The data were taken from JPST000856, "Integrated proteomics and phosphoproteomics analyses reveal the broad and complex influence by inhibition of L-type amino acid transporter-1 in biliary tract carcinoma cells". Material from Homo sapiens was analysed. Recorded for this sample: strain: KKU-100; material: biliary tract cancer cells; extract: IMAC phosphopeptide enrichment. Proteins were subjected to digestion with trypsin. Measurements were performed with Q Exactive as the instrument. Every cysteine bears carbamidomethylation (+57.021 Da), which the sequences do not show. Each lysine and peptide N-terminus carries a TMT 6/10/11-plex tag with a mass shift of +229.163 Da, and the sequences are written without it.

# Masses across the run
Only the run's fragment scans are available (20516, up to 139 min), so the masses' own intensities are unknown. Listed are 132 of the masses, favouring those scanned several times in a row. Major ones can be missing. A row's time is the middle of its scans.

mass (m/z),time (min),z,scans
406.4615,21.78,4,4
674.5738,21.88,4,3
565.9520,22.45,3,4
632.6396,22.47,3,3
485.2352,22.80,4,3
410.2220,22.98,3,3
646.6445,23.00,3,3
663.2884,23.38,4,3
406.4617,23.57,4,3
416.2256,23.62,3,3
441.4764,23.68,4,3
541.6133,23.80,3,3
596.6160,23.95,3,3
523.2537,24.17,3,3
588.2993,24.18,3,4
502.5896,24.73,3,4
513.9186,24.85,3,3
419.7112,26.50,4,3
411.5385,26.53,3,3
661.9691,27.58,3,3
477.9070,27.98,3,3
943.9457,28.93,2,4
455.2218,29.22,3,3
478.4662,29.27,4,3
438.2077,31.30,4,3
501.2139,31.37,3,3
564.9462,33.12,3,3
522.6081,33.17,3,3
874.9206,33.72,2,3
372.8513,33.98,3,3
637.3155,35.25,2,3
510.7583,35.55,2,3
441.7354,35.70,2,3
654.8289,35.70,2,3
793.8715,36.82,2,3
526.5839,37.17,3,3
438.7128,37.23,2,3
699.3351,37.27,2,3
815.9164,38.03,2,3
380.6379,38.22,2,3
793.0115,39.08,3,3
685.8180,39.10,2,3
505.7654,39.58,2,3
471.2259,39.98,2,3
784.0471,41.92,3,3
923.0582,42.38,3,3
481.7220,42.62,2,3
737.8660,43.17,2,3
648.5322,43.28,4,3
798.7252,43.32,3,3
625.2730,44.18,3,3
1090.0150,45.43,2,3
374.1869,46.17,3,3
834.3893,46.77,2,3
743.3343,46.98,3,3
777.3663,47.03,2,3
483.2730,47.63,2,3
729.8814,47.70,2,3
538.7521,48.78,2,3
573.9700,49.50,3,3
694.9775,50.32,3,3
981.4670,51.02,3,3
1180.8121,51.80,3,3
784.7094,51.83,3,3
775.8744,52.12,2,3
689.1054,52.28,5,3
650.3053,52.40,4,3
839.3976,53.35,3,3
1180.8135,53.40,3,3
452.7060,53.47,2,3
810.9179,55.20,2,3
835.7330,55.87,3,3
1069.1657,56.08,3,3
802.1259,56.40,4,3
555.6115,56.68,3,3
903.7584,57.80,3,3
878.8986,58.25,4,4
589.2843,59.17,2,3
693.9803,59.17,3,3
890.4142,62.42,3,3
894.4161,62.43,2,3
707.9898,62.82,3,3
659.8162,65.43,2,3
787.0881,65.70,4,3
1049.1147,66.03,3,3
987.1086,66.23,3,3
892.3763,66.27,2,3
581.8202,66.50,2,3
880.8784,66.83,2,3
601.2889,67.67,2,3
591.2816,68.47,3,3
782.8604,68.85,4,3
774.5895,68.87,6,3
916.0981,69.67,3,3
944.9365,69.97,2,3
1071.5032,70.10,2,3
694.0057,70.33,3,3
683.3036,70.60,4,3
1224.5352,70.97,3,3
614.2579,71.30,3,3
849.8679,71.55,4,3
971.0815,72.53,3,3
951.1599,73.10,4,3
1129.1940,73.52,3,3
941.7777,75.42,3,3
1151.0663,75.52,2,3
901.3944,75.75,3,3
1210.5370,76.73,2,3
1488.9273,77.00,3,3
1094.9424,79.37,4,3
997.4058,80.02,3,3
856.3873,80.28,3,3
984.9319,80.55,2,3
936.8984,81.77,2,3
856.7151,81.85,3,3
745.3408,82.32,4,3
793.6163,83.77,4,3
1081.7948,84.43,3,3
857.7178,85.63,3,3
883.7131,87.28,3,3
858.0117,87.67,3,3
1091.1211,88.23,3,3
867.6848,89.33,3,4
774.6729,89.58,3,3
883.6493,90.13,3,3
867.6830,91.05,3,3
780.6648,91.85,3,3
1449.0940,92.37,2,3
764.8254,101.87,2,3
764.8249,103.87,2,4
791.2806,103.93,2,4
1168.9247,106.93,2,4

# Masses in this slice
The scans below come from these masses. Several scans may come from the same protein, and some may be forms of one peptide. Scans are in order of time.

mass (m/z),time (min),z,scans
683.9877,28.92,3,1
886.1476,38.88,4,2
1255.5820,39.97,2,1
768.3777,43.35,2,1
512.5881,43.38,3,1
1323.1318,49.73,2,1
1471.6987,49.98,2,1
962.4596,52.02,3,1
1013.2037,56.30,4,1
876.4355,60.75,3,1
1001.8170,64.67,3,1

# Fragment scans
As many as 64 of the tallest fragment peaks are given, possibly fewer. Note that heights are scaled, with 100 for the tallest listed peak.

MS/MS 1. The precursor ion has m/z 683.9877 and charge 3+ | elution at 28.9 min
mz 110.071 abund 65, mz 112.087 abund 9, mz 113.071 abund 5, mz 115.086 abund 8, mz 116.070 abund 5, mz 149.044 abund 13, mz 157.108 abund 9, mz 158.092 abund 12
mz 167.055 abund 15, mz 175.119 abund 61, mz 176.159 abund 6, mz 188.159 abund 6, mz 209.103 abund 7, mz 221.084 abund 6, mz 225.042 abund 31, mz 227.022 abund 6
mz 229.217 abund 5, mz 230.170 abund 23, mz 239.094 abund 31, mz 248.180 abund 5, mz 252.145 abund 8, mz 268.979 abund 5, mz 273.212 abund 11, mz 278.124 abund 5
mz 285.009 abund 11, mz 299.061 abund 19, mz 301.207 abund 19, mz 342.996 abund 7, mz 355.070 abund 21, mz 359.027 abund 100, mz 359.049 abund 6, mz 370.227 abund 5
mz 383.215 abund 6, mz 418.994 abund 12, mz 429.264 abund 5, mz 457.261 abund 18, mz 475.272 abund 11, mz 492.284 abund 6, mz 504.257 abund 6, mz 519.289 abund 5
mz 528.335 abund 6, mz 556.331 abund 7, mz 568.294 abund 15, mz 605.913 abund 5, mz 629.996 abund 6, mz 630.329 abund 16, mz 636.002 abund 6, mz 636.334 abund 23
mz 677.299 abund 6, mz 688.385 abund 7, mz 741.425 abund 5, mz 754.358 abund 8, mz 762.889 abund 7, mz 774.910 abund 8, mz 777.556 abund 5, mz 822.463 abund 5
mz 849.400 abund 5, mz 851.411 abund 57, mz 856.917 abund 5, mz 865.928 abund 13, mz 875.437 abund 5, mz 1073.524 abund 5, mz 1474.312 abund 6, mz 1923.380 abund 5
Potential peptides:
* AS[+79.9663]SVNQM[+15.9949]RPGEGQAHR, moderate, 65%
* ASS[+79.9663]VNQM[+15.9949]RPGEGQAHR, very low, 30%
These differ only in where the modification sits.
Annotated peaks (top candidate): 110.071 immonium H | 112.087 immonium R-NH3 | 157.108 y(1)-H2O | 158.092 y(1)-NH3 | 175.119 y(1) | 230.170 cleaved tag | 273.212 a(1) | 301.207 b(1) | 370.227 b(2)-H3PO4 | 383.215 y(3) | 457.261 b(3)-H3PO4 | 504.257 y(9)(2+) | 556.331 b(4)-H3PO4 | 568.294 y(5) | 754.358 y(7) | 851.411 y(8)

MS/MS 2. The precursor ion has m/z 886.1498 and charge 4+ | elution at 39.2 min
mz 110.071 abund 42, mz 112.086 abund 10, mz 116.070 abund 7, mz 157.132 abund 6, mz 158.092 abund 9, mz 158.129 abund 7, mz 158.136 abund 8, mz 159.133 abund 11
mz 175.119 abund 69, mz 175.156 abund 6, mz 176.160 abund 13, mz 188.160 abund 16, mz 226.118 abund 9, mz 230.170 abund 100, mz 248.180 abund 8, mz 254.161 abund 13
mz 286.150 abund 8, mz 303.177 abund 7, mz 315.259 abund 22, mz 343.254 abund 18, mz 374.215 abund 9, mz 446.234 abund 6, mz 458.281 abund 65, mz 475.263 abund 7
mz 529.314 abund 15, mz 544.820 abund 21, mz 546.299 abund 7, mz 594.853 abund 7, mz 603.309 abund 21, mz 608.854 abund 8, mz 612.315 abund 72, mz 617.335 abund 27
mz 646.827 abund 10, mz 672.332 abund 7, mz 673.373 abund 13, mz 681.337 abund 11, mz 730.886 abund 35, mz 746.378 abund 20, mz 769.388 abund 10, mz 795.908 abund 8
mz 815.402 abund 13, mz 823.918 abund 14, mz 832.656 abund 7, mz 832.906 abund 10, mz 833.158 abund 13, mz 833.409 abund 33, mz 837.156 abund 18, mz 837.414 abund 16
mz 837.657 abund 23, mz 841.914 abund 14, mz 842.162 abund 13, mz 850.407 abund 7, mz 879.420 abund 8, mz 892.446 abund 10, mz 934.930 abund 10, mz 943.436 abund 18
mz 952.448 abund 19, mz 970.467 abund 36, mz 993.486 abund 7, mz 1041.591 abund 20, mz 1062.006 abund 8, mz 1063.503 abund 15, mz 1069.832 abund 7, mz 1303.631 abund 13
Potential peptides:
* IDASKNEEDEGHSNS[+79.9663]S[+79.9663]PRHSEAATAQR, low, 60%
* IDASKNEEDEGHS[+79.9663]NSS[+79.9663]PRHSEAATAQR, very low, 35%
These differ only in where the modification sits.
Annotated peaks (top candidate): 110.071 immonium H | 112.086 immonium R-NH3 | 158.092 y(1)-NH3 | 175.119 y(1) | 230.170 cleaved tag | 254.161 int(PR) | 286.150 y(2)-NH3 | 303.177 y(2) | 315.259 a(1) | 343.254 b(1) | 374.215 y(3) | 458.281 b(2) | 475.263 y(4) | 529.314 b(3) | 546.299 y(5) | 603.309 y(11)-H2O(2+) | 608.854 b(7)(2+) | 612.315 y(11)(2+) | 617.335 y(6) | 646.827 y(12)-H3PO4(2+) | 673.373 b(8)(2+) | 730.886 b(9)(2+) | 746.378 y(7) | 815.402 y(8)-H2O | 823.918 b(11)(2+) | 833.409 y(8) | 892.446 b(12)(2+) | 970.467 y(9)

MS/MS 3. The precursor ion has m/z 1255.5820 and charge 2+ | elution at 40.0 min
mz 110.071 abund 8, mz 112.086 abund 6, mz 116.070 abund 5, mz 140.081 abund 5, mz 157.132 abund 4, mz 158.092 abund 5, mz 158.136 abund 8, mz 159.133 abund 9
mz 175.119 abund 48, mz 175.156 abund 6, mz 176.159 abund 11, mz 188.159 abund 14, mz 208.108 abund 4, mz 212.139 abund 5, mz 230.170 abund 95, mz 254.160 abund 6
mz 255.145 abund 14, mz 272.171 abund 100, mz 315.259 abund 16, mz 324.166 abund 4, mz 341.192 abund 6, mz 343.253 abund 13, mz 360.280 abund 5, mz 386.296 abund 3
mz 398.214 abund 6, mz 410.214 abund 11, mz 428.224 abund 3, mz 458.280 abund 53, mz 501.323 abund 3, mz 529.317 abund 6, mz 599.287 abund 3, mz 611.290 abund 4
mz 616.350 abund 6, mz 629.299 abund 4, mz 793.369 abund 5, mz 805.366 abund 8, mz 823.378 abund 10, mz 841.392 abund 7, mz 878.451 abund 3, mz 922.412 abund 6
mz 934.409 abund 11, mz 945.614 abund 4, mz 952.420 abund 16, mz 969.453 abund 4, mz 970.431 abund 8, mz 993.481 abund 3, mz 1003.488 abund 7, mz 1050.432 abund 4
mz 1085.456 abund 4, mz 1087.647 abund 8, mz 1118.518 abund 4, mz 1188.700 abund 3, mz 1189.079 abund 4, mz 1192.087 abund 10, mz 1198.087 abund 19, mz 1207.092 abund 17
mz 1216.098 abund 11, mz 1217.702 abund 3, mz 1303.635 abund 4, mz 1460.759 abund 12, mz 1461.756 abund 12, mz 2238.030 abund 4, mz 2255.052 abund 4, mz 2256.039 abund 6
Potential peptides:
* IDASKNEEDEGHSNSS[+79.9663]PR, very high, 98%
Annotated peaks: 110.071 immonium H | 112.086 immonium R-NH3 | 158.092 y(1)-NH3 | 175.119 y(1) | 230.170 cleaved tag | 254.160 y(2)-H2O | 255.145 y(2)-NH3 | 272.171 y(2) | 315.259 a(1) | 341.192 y(3)-H3PO4 | 343.253 b(1) | 428.224 y(4)-H3PO4 | 458.280 b(2) | 501.323 a(3) | 529.317 b(3) | 616.350 b(4) | 629.299 y(6)-H3PO4 | 823.378 y(8)-H3PO4 | 952.420 y(9)-H3PO4 | 1087.647 b(6) | 1460.759 b(9) | 1461.756 b(9) M+1

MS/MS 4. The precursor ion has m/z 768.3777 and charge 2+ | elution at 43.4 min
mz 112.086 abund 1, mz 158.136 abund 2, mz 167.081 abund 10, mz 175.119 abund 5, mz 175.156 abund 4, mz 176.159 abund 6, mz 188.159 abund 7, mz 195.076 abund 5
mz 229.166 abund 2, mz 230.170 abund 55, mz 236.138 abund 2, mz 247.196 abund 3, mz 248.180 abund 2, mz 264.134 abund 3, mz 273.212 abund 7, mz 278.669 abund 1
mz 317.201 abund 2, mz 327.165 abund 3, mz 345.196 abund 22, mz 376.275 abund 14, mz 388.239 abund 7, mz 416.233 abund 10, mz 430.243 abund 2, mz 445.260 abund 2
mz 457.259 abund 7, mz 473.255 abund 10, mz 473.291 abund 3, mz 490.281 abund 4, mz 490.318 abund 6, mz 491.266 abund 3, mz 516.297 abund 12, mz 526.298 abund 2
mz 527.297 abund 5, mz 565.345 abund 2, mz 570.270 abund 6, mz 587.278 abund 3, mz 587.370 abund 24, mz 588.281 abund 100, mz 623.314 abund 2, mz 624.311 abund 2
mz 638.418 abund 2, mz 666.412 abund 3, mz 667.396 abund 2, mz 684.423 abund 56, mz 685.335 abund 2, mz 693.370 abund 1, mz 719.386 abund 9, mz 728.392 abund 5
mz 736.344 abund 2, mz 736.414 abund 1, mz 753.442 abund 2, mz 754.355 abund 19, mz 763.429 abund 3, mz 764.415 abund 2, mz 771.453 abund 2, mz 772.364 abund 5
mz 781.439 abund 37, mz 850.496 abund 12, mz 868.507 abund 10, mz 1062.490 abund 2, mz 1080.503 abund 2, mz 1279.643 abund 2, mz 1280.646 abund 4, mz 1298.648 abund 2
Potential peptides:
* DAGDPS[+79.9663]PPNK, very high, 99%
Annotated peaks: 230.170 cleaved tag | 317.201 a(1) | 345.196 b(1) | 376.275 y(1) | 388.239 a(2) | 416.233 b(2) | 445.260 a(3) | 473.255 b(3) | 473.291 y(2)-NH3 | 490.318 y(2) | 570.270 b(4)-H2O | 587.278 y(9)-H2O(2+) | 587.370 y(3) | 588.281 b(4) | 666.412 y(4)-H2O | 667.396 y(4)-NH3 | 684.423 y(4) | 685.335 b(5) | 719.386 precursor-H3PO4(2+) | 753.442 y(5)-H3PO4 | 754.355 b(6)-H3PO4 | 850.496 y(6)-H3PO4

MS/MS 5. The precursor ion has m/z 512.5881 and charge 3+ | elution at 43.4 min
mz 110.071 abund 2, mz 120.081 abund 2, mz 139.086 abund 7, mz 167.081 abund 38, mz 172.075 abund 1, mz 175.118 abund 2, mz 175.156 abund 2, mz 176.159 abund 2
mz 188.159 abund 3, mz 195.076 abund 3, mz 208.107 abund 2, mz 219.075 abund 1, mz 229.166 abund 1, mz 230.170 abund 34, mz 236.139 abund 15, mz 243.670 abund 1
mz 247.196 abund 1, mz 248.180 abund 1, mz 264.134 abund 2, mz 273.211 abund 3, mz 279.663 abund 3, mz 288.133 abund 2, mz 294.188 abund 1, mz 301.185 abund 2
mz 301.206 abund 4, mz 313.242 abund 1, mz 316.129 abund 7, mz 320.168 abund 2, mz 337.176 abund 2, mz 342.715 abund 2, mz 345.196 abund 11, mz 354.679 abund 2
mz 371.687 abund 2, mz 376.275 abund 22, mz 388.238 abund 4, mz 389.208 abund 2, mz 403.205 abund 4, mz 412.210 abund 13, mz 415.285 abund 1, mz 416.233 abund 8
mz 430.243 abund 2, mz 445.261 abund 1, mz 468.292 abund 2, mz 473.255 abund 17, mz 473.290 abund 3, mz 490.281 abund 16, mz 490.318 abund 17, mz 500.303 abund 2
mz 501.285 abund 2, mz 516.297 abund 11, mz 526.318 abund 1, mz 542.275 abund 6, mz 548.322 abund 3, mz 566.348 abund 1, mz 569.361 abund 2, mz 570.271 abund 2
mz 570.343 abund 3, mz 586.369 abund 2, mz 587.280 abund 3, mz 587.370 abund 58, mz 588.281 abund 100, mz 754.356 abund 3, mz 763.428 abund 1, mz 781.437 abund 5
The same neutral mass as scan 4, at another charge and at about the same time. Shared peaks include scan 4's b(1), b(2), b(3), b(4), y(1), y(2) and y(3).
Potential peptides:
* DAGDPS[+79.9663]PPNK, very high, 99%
Annotated peaks: 230.170 cleaved tag | 294.188 y(3)(2+) | 342.715 y(4)(2+) | 345.196 b(1) | 376.275 y(1) | 388.238 a(2) | 416.233 b(2) | 445.261 a(3) | 473.255 b(3) | 473.290 y(2)-NH3 | 490.318 y(2) | 569.361 y(3)-H2O | 570.271 b(4)-H2O | 570.343 y(3)-NH3 | 587.280 y(9)-H2O(2+) | 587.370 y(3) | 588.281 b(4) | 754.356 b(6)-H3PO4

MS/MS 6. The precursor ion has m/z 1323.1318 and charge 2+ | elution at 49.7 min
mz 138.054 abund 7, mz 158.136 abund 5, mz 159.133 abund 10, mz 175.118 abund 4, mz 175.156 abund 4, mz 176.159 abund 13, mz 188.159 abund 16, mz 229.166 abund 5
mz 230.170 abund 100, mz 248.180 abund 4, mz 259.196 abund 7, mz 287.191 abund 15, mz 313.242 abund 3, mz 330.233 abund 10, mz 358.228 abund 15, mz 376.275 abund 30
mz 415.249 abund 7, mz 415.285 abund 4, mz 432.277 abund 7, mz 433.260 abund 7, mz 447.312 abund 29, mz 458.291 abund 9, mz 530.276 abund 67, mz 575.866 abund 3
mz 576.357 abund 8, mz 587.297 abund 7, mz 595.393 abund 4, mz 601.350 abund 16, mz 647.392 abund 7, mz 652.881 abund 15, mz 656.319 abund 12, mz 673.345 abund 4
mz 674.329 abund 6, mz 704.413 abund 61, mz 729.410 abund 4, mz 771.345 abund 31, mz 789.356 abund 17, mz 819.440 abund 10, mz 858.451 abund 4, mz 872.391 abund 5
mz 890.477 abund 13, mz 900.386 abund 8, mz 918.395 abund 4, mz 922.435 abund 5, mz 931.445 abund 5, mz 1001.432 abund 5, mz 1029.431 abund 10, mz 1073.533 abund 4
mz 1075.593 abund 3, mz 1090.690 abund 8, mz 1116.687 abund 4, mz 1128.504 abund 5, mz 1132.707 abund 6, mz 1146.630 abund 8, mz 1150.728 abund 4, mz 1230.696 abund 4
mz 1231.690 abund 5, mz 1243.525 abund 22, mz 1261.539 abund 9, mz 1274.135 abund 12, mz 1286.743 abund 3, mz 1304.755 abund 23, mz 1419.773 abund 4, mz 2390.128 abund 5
Potential peptides:
* GAGDGS[+79.9663]DEEVDGKADGAEAK, very high, 99%
Annotated peaks: 230.170 cleaved tag | 259.196 a(1) | 287.191 b(1) | 330.233 a(2) | 358.228 b(2) | 376.275 y(1) | 415.249 b(3) | 415.285 int(GK) | 447.312 y(2) | 530.276 b(4) | 576.357 y(3) | 587.297 b(5) | 601.350 int(DGKA) | 647.392 y(4) | 656.319 b(6)-H3PO4 | 704.413 y(5) | 771.345 b(7)-H3PO4 | 819.440 y(6) | 890.477 y(7) | 900.386 b(8)-H3PO4 | 922.435 b(15)-H3PO4(2+) | 1029.431 b(9)-H3PO4 | 1128.504 b(10)-H3PO4 | 1230.696 y(8)-NH3 | 1231.690 y(8)-NH3 M+1 | 1243.525 b(11)-H3PO4 | 1274.135 precursor-H3PO4(2+) | 1286.743 y(9)-H2O | 1304.755 y(9) | 1419.773 y(10)

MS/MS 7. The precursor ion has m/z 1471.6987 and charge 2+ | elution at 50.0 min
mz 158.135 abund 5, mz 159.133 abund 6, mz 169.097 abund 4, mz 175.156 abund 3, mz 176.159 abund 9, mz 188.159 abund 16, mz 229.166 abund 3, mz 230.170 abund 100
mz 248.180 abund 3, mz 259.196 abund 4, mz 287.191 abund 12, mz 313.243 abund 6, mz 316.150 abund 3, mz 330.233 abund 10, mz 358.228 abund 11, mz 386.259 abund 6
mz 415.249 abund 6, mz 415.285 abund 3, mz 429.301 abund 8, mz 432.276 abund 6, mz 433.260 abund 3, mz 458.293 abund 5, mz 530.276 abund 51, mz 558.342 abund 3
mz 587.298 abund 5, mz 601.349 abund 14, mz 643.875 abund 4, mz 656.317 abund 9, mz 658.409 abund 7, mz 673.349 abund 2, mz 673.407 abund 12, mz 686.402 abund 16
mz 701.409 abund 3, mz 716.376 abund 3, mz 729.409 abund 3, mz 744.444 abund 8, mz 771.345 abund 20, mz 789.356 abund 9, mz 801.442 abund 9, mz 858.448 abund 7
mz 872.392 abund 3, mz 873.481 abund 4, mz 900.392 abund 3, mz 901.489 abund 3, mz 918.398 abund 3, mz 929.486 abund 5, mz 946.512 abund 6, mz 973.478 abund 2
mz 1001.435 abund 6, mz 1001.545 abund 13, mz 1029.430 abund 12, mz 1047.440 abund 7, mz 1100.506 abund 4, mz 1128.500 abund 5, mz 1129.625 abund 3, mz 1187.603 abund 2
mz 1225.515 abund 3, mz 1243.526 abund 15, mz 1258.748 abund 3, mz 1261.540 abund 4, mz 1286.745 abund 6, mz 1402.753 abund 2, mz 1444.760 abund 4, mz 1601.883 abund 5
Against scan 6, this peptide measures about 297.13 Da heavier. Recurring here: scan 6's b(1), b(2), b(3), b(4) and b(5). Shifted by that mass: that scan's y(1) to 673.407 (y(4) here), y(2) to 744.444 (y(5) here), y(3) to 873.481 (y(6) here), y(5) to 1001.545 (y(8) here), y(7) to 1187.603 (y(10) here).
Potential peptides:
* GAGDGS[+79.9663]DEEVDGKADGAEAKPAE, very high, 99%
Annotated peaks: 169.097 int(PA) | 230.170 cleaved tag | 259.196 a(1) | 287.191 b(1) | 316.150 y(3) | 330.233 a(2) | 358.228 b(2) | 415.249 b(3) | 415.285 int(GK) | 429.301 int(KA) | 530.276 b(4) | 558.342 int(EAK) | 587.298 b(5) | 601.349 int(DGKA) | 656.317 b(6)-H3PO4 | 673.407 y(4) | 744.444 y(5) | 771.345 b(7)-H3PO4 | 801.442 y(12)(2+) | 873.481 y(6) | 900.392 b(8)-H3PO4 | 1001.545 y(8) | 1029.430 b(9)-H3PO4 | 1128.500 b(10)-H3PO4 | 1187.603 y(10) | 1243.526 b(11)-H3PO4 | 1601.883 y(12)

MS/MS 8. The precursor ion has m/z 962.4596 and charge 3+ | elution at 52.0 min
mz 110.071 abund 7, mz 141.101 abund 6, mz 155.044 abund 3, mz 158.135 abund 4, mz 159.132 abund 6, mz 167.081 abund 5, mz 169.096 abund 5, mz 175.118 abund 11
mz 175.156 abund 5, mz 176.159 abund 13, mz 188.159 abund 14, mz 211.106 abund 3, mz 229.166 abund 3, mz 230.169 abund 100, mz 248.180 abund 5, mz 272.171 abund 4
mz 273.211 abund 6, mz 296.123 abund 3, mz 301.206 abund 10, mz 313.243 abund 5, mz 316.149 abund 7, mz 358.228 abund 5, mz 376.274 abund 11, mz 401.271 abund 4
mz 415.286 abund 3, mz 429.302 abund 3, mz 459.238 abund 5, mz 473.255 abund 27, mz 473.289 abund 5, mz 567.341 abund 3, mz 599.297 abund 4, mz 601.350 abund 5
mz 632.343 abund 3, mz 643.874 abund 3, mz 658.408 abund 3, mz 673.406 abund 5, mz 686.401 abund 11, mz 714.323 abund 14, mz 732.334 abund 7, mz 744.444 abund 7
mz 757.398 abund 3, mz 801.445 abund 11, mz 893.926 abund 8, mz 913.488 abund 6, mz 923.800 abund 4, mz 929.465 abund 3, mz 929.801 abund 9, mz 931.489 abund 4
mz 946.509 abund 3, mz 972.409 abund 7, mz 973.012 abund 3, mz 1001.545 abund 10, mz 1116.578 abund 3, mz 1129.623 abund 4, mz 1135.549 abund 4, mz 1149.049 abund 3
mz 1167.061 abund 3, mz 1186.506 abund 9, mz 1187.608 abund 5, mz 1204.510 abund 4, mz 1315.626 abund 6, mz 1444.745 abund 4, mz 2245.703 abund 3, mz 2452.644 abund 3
Against scan 7, this peptide measures about 57.03 Da lighter. Shared peaks include scan 7's y(3), y(4), y(5), y(8), y(10) and y(12)(2+). Moved by the same mass: scan 7's b(2) to 301.206 (b(1) here), b(3) to 358.228 (b(2) here), b(4) to 473.255 (b(3) here).
Potential peptides:
* AGDGS[+79.9663]DEEVDGKADGAEAKPAE, very high, 99%
Annotated peaks: 230.169 cleaved tag | 273.211 a(1) | 301.206 b(1) | 316.149 y(3) | 358.228 b(2) | 473.255 b(3) | 599.297 b(5)-H3PO4 | 601.350 int(DGKA) | 673.406 y(4) | 714.323 b(6)-H3PO4 | 744.444 y(5) | 801.445 y(12)(2+) | 893.926 b(14)-H3PO4(2+) | 929.801 precursor-H3PO4(3+) | 972.409 b(8)-H3PO4 | 973.012 y(15)(2+) | 1001.545 y(8) | 1116.578 y(9) | 1186.506 b(10)-H3PO4 | 1187.608 y(10)

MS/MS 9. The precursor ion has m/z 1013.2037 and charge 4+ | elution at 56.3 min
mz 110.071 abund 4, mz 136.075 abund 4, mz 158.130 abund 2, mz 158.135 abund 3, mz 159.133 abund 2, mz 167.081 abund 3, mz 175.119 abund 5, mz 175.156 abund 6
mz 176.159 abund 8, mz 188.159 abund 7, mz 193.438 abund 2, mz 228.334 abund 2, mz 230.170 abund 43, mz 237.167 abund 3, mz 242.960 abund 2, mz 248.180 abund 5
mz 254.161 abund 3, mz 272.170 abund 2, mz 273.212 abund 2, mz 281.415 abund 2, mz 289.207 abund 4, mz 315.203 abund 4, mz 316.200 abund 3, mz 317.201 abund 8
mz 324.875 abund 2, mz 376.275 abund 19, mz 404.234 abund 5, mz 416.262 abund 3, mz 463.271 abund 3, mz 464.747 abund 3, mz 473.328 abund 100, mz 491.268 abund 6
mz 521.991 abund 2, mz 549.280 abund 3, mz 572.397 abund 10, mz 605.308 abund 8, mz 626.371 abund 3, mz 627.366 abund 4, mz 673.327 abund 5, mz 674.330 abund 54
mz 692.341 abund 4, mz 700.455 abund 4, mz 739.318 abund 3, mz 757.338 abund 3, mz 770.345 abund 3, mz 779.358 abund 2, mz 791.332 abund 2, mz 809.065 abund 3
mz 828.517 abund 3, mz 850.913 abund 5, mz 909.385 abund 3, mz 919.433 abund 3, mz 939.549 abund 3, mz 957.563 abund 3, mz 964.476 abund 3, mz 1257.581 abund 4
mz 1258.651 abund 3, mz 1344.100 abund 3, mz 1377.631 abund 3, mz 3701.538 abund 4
Potential peptides:
* SSSNSPRTS[+79.9663]ETDDGVVGKS[+79.9663]S[+79.9663]DGEDEQQVPK, very low, 20%
* SSSNSPRTSET[+79.9663]DDGVVGKS[+79.9663]S[+79.9663]DGEDEQQVPK, very low, 15%
* SSSNSPRT[+79.9663]SETDDGVVGKS[+79.9663]S[+79.9663]DGEDEQQVPK, very low, 15%
* SSSNS[+79.9663]PRTSETDDGVVGKS[+79.9663]S[+79.9663]DGEDEQQVPK, very low, 15%
* other, very low, 35%
These differ only in where the modification sits.
Annotated peaks (top candidate): 230.170 cleaved tag | 237.167 y(2)(2+) | 254.161 int(PR) | 289.207 a(1) | 317.201 b(1) | 376.275 y(1) | 404.234 b(2) | 463.271 a(3) | 473.328 y(2) | 491.268 b(3) | 572.397 y(3) | 605.308 b(4) | 673.327 b(11)-H3PO4(2+) | 674.330 b(5)-H2O | 692.341 b(5) | 700.455 y(4) | 828.517 y(5) | 939.549 y(6)-H2O | 957.563 y(6) | 1258.651 y(9)

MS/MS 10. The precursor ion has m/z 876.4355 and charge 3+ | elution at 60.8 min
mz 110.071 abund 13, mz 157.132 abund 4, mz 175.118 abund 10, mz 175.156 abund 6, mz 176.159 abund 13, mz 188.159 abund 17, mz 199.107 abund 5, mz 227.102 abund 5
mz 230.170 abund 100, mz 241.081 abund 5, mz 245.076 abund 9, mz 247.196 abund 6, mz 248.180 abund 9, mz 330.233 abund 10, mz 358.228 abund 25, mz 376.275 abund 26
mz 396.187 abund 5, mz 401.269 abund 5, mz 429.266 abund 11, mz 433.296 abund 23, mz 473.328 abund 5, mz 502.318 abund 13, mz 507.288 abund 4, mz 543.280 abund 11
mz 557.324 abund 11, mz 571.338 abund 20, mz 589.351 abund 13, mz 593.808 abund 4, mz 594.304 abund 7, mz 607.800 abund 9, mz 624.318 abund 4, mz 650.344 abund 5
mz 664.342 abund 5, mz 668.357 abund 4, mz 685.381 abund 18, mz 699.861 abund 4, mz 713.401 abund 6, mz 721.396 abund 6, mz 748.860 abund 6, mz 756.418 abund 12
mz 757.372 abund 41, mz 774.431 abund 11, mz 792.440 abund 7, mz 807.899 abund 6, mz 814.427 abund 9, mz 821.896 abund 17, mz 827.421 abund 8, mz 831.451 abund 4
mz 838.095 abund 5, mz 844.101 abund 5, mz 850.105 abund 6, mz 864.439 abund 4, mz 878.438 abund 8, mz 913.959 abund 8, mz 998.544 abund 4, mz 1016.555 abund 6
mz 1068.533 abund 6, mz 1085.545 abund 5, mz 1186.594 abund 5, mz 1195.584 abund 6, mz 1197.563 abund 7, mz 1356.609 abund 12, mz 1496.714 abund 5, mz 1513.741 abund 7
Potential peptides:
* QAQQERDELADEIANSS[+79.9663]GK, moderate, 80%
* QAQQERDELADEIANS[+79.9663]SGK, very low, 10%
These differ only in where the modification sits.
Annotated peaks (top candidate): 230.170 cleaved tag | 245.076 int(DE) | 330.233 a(1) | 358.228 b(1) | 376.275 y(1) | 401.269 a(2) | 429.266 b(2) | 433.296 y(2) | 502.318 y(3)-H3PO4 | 543.280 b(7)(2+) | 557.324 b(3) | 589.351 y(4)-H3PO4 | 607.800 b(8)(2+) | 664.342 b(9)(2+) | 668.357 b(4)-NH3 | 685.381 b(4) | 699.861 b(10)(2+) | 748.860 b(11)-NH3(2+) | 757.372 b(11)(2+) | 774.431 y(6)-H3PO4 | 814.427 b(5) | 821.896 b(12)(2+) | 878.438 b(13)(2+) | 913.959 b(14)(2+) | 1016.555 y(8)-H3PO4 | 1068.533 b(7)-NH3 | 1085.545 b(7) | 1197.563 b(8)-NH3 | 1496.714 b(11)-NH3 | 1513.741 b(11)

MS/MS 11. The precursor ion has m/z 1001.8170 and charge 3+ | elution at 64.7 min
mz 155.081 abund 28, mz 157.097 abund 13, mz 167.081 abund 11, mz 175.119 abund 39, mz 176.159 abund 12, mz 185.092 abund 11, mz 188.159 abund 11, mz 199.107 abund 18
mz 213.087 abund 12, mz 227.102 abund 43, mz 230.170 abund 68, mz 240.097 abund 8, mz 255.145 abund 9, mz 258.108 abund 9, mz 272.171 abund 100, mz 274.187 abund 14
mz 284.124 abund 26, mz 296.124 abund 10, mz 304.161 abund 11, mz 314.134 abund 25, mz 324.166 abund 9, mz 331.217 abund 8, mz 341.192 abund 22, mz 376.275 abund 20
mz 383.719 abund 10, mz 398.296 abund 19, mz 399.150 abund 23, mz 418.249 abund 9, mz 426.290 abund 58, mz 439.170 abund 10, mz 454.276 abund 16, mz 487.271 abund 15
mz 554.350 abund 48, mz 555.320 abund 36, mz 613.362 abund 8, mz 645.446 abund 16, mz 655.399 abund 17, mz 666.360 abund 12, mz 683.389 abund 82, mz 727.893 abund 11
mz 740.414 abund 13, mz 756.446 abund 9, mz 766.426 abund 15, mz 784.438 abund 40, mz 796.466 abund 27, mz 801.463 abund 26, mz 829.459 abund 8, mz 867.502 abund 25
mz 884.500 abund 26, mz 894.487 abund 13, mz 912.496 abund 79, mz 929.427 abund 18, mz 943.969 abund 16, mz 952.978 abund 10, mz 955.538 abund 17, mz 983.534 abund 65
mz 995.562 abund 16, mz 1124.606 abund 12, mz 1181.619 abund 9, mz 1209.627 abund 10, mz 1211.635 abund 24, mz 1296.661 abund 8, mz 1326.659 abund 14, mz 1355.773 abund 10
Potential peptides: unassigned

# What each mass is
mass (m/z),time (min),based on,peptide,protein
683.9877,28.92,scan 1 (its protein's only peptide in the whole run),AS[+79.9663]SVNQM[+15.9949]RPGEGQAHR (site uncertain),ZSCAN5A (rests on one peptide)
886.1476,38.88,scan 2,IDASKNEEDEGHSNS[+79.9663]S[+79.9663]PRHSEAATAQR (site uncertain),HNRNPD
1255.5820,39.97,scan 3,IDASKNEEDEGHSNSS[+79.9663]PR,HNRNPD
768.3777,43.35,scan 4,DAGDPS[+79.9663]PPNK,WAC
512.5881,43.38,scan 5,DAGDPS[+79.9663]PPNK,WAC
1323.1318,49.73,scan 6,GAGDGS[+79.9663]DEEVDGKADGAEAK,MYH9
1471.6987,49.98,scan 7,GAGDGS[+79.9663]DEEVDGKADGAEAKPAE,MYH9
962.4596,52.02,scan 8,AGDGS[+79.9663]DEEVDGKADGAEAKPAE,MYH9
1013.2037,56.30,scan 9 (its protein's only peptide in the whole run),SSSNSPRTS[+79.9663]ETDDGVVGKS[+79.9663]S[+79.9663]DGEDEQQVPK (only a guess),"NFIL3, if the peptide is right (rests on one peptide)"
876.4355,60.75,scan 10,QAQQERDELADEIANSS[+79.9663]GK (site uncertain),MYH9
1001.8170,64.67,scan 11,not assigned,-

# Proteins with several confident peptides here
- Scans 2 and 3: 2 peptides of Heterogeneous nuclear ribonucleoprotein D0 (HNRNPD, Q14103). These scans cover residues 68-94 of its 355 residues.
- Scans 6, 7, 8 and 10: 4 peptides of Myosin-9 (MYH9, P35579). These scans cover residues 1698-1716 and 1938-1960 of its 1960 residues.